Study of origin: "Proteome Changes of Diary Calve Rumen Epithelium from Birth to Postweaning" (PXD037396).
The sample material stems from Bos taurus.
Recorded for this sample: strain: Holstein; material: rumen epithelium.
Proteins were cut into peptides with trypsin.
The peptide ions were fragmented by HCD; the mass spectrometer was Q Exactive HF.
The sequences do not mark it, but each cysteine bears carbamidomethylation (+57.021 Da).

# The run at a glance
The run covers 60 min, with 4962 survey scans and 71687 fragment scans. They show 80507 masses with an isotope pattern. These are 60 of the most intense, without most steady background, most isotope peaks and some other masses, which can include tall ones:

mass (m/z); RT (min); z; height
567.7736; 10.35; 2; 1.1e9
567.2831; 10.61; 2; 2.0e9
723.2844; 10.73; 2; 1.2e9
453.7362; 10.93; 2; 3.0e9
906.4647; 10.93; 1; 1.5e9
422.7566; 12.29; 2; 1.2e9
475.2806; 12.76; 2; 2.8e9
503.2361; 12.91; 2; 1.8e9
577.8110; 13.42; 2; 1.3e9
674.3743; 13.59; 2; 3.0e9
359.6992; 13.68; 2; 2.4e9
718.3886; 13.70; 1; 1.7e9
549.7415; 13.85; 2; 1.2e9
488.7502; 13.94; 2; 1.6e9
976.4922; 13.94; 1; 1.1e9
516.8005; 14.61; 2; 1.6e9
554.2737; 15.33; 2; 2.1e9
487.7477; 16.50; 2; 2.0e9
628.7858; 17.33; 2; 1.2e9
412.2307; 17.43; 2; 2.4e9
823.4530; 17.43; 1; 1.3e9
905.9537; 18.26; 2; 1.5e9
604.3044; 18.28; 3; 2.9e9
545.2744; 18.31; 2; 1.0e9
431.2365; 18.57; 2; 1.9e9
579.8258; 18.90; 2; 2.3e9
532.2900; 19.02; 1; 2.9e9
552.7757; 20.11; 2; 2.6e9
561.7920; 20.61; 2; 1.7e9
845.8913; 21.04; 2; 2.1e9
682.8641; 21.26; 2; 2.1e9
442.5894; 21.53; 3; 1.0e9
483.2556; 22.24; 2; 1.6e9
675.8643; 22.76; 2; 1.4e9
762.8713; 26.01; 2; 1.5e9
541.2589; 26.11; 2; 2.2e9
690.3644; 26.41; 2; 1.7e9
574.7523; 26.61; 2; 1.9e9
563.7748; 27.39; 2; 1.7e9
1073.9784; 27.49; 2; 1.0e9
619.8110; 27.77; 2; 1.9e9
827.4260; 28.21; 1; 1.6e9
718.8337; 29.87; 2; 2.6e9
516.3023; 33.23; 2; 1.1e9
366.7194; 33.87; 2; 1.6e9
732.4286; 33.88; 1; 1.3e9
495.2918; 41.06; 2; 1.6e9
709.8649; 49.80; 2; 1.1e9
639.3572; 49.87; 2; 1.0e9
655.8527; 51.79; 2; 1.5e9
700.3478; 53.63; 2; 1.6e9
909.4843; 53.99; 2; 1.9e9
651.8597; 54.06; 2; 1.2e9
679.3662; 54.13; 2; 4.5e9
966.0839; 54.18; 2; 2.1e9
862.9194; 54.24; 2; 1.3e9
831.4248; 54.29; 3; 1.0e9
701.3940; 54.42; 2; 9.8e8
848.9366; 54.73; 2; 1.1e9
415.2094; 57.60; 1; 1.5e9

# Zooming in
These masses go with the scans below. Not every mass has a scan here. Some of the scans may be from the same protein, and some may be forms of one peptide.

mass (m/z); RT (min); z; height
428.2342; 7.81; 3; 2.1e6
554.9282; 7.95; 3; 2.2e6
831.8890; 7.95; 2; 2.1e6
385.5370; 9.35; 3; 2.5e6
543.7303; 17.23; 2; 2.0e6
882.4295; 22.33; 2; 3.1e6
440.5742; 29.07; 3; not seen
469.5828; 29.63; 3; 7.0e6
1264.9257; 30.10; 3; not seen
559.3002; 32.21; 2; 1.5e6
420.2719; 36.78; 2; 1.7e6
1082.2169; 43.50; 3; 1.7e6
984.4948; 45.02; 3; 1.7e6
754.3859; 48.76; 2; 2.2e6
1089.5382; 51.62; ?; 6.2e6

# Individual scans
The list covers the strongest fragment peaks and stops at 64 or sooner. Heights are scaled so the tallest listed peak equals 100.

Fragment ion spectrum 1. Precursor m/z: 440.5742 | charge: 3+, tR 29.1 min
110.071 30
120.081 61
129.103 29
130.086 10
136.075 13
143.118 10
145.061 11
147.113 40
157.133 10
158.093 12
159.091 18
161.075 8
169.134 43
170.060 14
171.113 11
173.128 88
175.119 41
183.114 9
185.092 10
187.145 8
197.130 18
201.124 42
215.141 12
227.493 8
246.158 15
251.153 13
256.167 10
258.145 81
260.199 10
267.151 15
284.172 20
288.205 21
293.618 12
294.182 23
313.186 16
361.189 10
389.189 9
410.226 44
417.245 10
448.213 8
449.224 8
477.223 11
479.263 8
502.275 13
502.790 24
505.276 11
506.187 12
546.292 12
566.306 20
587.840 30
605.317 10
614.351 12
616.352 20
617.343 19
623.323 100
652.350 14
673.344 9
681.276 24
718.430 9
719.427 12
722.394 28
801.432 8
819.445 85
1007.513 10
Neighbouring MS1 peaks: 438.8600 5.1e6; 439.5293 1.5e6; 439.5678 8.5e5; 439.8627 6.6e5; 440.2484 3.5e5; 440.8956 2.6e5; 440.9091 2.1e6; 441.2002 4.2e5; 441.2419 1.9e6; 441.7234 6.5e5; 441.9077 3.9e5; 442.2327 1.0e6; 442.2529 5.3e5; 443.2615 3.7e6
Fragment assignments:
y1 +K 147.113
y5 623.323
y6 +V 722.394
y8 +WV 1007.513
b2 +GL 171.113
b4 +AA 313.186
y1-H2O 129.103
y1-NH3 130.086
y2-NH3 258.145
y10-H2O^2+ 566.306
a2 143.118
int. LAA 256.167
Imm-F 120.081
Imm-W 159.091
Match: GLAAWVVSNFQK
Probability: 65%
Alternatives: none in contention
Source protein: Fucosyltransferase (ABCA2, A0AAA9SDI3), if the peptide is right

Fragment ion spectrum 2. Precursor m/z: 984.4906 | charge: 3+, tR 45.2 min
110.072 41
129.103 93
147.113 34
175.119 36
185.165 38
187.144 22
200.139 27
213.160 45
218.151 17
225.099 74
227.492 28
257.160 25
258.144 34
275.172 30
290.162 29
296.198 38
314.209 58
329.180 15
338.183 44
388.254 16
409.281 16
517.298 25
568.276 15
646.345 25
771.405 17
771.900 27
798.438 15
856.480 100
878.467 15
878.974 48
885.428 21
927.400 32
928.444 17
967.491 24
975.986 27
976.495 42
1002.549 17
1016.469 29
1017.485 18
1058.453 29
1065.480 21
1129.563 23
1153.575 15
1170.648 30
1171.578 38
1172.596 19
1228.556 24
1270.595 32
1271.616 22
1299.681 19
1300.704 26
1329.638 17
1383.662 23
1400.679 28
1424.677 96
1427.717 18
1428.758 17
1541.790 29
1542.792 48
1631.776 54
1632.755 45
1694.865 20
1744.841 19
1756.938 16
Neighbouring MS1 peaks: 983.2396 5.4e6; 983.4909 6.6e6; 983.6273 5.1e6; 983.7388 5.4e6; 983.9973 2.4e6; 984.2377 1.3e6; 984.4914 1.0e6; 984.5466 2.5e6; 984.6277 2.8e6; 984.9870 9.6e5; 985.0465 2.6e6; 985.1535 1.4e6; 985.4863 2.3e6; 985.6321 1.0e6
Fragment assignments: no assignments
Match: not identified

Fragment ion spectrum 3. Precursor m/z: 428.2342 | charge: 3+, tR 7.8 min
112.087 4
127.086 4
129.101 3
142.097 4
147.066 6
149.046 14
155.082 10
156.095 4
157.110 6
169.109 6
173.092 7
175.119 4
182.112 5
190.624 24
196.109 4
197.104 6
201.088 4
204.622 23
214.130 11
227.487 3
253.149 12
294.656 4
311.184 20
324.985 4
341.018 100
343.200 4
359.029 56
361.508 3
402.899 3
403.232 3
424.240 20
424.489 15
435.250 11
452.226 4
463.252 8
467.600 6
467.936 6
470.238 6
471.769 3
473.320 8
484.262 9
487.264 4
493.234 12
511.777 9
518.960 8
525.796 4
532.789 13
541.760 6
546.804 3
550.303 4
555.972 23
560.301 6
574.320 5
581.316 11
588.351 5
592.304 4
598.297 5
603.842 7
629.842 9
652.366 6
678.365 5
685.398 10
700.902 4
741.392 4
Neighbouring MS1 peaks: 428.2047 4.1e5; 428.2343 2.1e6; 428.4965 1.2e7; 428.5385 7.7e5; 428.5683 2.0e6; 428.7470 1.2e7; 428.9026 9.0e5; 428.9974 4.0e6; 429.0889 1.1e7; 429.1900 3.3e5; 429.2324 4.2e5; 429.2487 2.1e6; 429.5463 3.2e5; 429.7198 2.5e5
Fragment assignments:
y4 473.320
y5 +D 588.351
y6 +P 685.398
y6^2+ 343.200
b4 470.238
b5 +Q 598.297
y1-H2O 129.101
b4-H2O 452.226
Imm-R-NH3 112.087
Match: ERPSQPDGLRK
Probability: 90%
Alternatives: none in contention
Source protein: Eukaryotic translation initiation factor 4 gamma 1 (EIF4G1, F1MX04)

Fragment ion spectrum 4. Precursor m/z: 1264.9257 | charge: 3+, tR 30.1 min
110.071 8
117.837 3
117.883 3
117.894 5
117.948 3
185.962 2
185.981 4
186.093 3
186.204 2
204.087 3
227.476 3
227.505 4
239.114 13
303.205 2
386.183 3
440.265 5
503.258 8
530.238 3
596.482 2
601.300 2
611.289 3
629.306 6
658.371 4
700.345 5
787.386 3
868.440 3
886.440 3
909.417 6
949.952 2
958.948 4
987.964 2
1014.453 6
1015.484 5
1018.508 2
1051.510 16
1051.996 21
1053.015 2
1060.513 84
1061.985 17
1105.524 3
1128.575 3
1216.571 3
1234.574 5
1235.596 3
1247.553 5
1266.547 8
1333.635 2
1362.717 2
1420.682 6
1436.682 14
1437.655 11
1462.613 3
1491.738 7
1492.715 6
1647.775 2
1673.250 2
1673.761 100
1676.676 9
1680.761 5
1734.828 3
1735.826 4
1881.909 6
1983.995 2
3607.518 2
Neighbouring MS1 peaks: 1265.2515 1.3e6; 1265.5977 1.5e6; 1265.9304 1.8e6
Fragment assignments: no assignments
Match: none found

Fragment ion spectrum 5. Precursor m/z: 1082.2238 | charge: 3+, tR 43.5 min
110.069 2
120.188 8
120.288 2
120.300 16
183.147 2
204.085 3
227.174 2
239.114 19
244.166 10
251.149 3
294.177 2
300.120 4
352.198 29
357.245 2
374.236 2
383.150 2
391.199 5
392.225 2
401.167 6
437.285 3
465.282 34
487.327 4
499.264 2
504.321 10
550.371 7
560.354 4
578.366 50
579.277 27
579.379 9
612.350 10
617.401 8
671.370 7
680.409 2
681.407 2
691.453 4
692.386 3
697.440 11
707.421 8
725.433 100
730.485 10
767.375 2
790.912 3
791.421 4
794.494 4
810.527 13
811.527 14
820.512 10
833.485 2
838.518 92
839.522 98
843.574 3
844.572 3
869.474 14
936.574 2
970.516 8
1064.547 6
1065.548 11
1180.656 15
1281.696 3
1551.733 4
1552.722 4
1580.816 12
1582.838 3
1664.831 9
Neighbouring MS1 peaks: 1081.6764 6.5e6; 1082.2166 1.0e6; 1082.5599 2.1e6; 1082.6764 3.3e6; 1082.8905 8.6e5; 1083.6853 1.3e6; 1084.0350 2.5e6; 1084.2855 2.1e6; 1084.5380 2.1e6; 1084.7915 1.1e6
Fragment assignments:
y6 671.370
y8 +PT 869.474
y9 +T 970.516
y11 +PI 1180.656
y12 +T 1281.696
y15 +PSD 1580.816
y15^2+ 790.912
b15 1551.733
b16 +L 1664.831
b15-H2O^2+ 767.375
Imm-H 110.069
Match: GDSNQQTTPLHTSALLPSDTPITPTPEQIGK
Probability: 60%
Alternatives: none in contention
Source protein: Target of myb1 membrane trafficking protein (TOM1, A0A3Q1MAL1), if the peptide is right

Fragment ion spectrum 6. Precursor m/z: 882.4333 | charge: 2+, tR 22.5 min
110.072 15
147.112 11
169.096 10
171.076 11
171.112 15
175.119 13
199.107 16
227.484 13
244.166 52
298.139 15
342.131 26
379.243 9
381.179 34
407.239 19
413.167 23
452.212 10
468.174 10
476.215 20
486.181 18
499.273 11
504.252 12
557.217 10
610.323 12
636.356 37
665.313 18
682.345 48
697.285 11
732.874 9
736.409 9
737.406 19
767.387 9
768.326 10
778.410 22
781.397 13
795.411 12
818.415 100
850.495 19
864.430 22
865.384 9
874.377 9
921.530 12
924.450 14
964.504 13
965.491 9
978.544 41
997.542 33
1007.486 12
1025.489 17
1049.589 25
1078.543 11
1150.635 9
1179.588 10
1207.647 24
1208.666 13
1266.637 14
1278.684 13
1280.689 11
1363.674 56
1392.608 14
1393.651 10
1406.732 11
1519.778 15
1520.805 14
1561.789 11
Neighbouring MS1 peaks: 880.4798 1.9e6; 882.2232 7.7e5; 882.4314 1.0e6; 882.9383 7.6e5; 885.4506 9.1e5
Fragment assignments:
y1 +R 175.119
y5 636.356
y6 +T 737.406
y7 +L 850.495
y8 +A 921.530
y9 +G 978.544
y10 +A 1049.589
y11 +T 1150.635
y12 +G 1207.647
y13 +A 1278.684
b5 486.181
b6 +A 557.217
y17-NH3^2+ 818.415
b5-H2O 468.174
b8-H2O 697.285
b9-H2O 768.326
Imm-H 110.072
Match: Q[Ammonia-loss]ASTDAGTAGALTPQHVR
Probability: 60%
Alternatives: none in contention
Source protein: Transcriptional coactivator YAP1 (YAP1, F1MK73), if the peptide is right

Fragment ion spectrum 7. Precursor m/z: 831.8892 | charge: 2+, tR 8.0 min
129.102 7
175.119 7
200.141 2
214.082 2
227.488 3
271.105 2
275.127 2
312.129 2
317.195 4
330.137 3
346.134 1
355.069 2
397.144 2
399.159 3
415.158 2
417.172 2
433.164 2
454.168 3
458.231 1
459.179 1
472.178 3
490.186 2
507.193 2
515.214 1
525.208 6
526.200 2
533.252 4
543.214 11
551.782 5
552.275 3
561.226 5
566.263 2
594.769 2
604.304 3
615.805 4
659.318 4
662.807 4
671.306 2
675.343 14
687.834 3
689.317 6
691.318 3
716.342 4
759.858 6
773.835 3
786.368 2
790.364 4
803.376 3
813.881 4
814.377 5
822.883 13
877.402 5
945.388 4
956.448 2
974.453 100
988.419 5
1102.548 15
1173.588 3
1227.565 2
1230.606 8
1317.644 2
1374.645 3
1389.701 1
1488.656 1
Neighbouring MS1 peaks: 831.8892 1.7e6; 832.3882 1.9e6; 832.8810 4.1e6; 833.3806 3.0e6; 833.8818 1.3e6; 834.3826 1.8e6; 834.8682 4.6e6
Fragment assignments:
y1 +R 175.119
y3 +AA 317.195
y6 +ASE 604.304
y7 +A 675.343
y8 +D 790.364
y9 +S 877.402
y10 +P 974.453
y11 +K 1102.548
y11^2+ 551.782
y12 +A 1173.588
y13 +G 1230.606
y13^2+ 615.805
y14 +S 1317.644
y14^2+ 659.318
y15 +G 1374.645
y15^2+ 687.834
y16^2+ +G 716.342
y17^2+ +S 759.858
y18^2+ +S 803.376
b5 346.134
b6 +S 433.164
b7 +G 490.186
b8 +A 561.226
b9 +K 689.317
b10 +P 786.368
b12 +SD 988.419
b18 1488.656
y10-H2O 956.448
b3-H2O 214.082
b4-H2O 271.105
b6-H2O 415.158
b7-H2O 472.178
b8-H2O 543.214
b9-H2O 671.306
p-H2O^2+ 822.883
int. AK 200.141
Match: GSSGGSGAKPSDAASEAAR
Probability: 99%
Alternatives: none in contention
Source protein: Eukaryotic translation initiation factor 4 gamma 1 (EIF4G1, F1MX04)

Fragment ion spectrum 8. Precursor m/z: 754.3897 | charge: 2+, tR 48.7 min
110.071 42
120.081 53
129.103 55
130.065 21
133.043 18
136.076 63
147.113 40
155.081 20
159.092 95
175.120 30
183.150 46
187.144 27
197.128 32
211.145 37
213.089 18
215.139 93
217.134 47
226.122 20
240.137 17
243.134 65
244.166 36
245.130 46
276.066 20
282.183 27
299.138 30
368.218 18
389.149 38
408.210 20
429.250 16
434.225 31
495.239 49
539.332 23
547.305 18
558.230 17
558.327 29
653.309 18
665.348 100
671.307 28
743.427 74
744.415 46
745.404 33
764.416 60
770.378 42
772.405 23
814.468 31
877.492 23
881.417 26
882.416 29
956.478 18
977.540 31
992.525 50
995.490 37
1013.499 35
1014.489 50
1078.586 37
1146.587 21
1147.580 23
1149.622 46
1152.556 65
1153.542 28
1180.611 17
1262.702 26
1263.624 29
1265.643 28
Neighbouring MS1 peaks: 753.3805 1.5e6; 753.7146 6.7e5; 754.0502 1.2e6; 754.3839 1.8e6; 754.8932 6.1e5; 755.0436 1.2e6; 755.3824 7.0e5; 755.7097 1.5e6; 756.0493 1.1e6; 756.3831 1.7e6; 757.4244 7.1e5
Fragment assignments:
y1 +K 147.113
y4 +SSS 408.210
y5 +S 495.239
y7 +GI 665.348
y8 +V 764.416
y9 +L 877.492
y10 +D 992.525
y11 +C 1152.556
y12 +L 1265.643
b2 +EL 243.134
y1-H2O 129.103
a2 215.139
int. LCD 389.149
Imm-C(cam) 133.043
Match: ELLCDLVGISSSSK
Probability: 99%
Alternatives: none in contention
Source protein: Alpha-aminoadipic semialdehyde synthase, mitochondrial (AASS, A8E657)

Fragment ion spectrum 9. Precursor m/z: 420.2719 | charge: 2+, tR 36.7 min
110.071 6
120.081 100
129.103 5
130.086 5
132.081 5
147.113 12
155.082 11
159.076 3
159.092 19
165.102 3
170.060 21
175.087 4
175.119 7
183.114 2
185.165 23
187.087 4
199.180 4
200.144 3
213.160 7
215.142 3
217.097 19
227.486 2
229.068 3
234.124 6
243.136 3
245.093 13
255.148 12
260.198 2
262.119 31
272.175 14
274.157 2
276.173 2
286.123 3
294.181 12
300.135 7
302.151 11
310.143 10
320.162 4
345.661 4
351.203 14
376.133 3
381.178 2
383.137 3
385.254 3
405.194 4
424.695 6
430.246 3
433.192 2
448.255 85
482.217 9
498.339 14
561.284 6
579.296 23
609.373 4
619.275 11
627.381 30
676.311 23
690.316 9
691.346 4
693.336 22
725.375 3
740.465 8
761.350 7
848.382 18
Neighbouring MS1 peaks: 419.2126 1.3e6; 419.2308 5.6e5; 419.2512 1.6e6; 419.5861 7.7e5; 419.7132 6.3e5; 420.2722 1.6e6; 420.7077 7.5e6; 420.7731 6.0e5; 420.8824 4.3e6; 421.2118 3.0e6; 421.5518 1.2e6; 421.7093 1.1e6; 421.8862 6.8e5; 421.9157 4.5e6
Fragment assignments:
y1 +R 175.119
y2 +P 272.175
y3 +I 385.254
y4 +L 498.339
y5 +E 627.381
y6 +L 740.465
b2 +VL 213.160
y2-NH3 255.148
y5-H2O 609.373
a2 185.165
Match: VLELIPR
Probability: 90%
Alternatives: VLELLPR (prob. 10%)
I/L variants: identical fragment masses.
Source protein: Target of myb1 membrane trafficking protein (TOM1, A0A3Q1MAL1)
Likely also present: WILSAAHCFR (3+, m/z 420.88): y3 482.217, y4 619.275, y5 690.316, y6 761.350, y7 848.382

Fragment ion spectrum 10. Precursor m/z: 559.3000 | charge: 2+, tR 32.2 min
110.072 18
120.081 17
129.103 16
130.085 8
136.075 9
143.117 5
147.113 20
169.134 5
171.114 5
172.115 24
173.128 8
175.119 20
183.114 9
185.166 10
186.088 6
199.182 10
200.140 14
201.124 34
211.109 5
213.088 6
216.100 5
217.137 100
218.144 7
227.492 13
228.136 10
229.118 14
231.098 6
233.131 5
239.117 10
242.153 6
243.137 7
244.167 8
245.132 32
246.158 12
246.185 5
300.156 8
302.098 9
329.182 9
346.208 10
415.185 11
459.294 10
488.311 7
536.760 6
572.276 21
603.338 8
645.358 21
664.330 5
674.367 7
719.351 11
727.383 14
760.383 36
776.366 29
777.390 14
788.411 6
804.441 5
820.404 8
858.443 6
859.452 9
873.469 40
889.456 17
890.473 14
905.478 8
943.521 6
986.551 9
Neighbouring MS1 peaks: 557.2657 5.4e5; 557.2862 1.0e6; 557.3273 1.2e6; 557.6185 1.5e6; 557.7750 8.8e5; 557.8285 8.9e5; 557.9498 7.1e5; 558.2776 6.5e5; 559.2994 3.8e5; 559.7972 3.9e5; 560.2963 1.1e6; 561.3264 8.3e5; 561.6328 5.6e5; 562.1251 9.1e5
Fragment assignments:
y1 +K 147.113
y3 +QA 346.208
y4 +I 459.294
y6 +GE 645.358
y7 +D 760.383
y8 +L 873.469
y9 +L 986.551
b2 +ML 245.132
y1-H2O 129.103
y1-NH3 130.085
y2-H2O 200.140
y2-NH3 201.124
y3-NH3 329.182
a2 217.137
int. GEI 300.156
int. DGE 302.098
int. LDGE 415.185
Match: MLLDGEIQAK
Probability: 99%
Alternatives: none in contention
Source protein: Alpha-aminoadipic semialdehyde synthase, mitochondrial (AASS, A8E657)

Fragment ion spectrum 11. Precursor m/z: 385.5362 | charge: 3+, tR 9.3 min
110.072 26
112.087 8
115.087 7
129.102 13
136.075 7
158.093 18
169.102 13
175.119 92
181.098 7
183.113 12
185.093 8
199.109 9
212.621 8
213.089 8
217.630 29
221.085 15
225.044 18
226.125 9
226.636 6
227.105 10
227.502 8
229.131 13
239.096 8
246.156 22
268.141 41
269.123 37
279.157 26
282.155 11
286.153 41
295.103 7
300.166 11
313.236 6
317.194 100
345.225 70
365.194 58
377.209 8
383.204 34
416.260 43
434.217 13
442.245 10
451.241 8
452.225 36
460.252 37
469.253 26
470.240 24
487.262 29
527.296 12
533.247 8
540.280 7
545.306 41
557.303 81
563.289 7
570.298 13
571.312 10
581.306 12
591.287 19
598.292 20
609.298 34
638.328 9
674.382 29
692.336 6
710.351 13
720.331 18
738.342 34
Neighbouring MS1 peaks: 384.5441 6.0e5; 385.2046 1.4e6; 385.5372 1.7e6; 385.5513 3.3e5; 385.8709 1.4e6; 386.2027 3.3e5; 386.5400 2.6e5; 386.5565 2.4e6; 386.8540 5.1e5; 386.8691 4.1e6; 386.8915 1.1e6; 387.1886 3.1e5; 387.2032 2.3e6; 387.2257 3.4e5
Relative to scan 3, this peptide measures about 128.09 Da lighter. Recurring here: scan 3's b4 and b5. Moved by the same mass, divided by the ion's charge: scan 3's y4 to 345.225 (y3 here), y5 to 460.252 (y4 here), y6 to 557.303 (y5 here), y6^2+ to 279.157 (y5^2+ here).
Fragment assignments:
y1 +R 175.119
y3 +GL 345.225
y4 +D 460.252
y5 +P 557.303
y5^2+ 279.157
b2 +ER 286.153
b3 +P 383.204
b4 +S 470.240
b5 +Q 598.292
y1-NH3 158.093
y4-H2O 442.245
y5-NH3 540.280
b2-H2O 268.141
b2-NH3 269.123
b3-H2O 365.194
b4-H2O 452.225
b4-NH3^2+ 227.105
a5 570.298
int. PS 185.093
int. PD 213.089
int. RPSQ 469.253
Imm-R-NH3 112.087
Match: ERPSQPDGLR
Probability: 99%
Alternatives: none in contention
Source protein: Eukaryotic translation initiation factor 4 gamma 1 (EIF4G1, F1MX04)

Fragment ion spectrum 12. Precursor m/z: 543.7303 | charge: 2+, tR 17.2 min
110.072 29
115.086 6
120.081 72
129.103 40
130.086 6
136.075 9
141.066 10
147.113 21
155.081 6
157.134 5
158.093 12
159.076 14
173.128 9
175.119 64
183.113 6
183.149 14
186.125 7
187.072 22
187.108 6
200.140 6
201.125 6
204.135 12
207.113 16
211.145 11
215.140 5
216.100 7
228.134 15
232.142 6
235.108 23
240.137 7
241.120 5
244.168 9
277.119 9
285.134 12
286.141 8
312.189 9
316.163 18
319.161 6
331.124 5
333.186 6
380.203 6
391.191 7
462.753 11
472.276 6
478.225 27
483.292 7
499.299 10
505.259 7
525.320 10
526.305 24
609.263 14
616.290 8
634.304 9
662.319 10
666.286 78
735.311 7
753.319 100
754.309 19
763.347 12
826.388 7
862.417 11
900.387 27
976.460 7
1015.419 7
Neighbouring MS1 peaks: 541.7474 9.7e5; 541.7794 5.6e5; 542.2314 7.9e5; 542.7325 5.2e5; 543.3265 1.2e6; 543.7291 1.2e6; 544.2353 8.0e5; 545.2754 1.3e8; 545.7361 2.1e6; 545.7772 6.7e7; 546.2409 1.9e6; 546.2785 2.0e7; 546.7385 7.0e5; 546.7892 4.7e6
Fragment assignments:
y1 +R 175.119
y3 +SE 391.191
y4 +S 478.225
y5 +M 609.263
y6 +G 666.286
y7 +S 753.319
y8 +F 900.387
y9 +D 1015.419
b2 +AD 187.072
y1-NH3 158.093
y7-H2O 735.311
a2 159.076
int. FS-CO 207.113
int. FS 235.108
Imm-F 120.081
Match: ADFSGMSSER
Probability: 99%
Alternatives: none in contention
Source protein: Serpin B10 (SERPINB10, A5PJK0)

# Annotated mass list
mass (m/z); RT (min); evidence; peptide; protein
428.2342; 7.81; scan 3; ERPSQPDGLRK; EIF4G1
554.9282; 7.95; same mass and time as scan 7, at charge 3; GSSGGSGAKPSDAASEAAR; EIF4G1
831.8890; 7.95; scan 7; GSSGGSGAKPSDAASEAAR; EIF4G1
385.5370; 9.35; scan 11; ERPSQPDGLR; EIF4G1
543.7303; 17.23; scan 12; ADFSGMSSER; SERPINB10
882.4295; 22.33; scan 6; Q[Ammonia-loss]ASTDAGTAGALTPQHVR (uncertain); YAP1, if the peptide is right
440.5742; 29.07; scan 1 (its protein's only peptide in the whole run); GLAAWVVSNFQK (uncertain); ABCA2, if the peptide is right (rests on one peptide)
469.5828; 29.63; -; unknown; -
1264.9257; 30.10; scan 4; unknown; -
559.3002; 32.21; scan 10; MLLDGEIQAK; AASS
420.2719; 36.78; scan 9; VLELIPR; TOM1
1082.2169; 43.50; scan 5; GDSNQQTTPLHTSALLPSDTPITPTPEQIGK (uncertain); TOM1, if the peptide is right
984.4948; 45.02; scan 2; unknown; -
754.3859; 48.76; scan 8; ELLCDLVGISSSSK; AASS
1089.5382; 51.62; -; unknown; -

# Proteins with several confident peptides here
- Scans 3, 7 and 11: 3 peptides of Eukaryotic translation initiation factor 4 gamma 1 (EIF4G1, F1MX04). These scans cover residues 1103-1121 and 1203-1213 of its 1607 residues.
- Scans 8 and 10: 2 peptides of Alpha-aminoadipic semialdehyde synthase, mitochondrial (AASS, A8E657). These scans cover residues 762-775 and 884-893 of its 926 residues.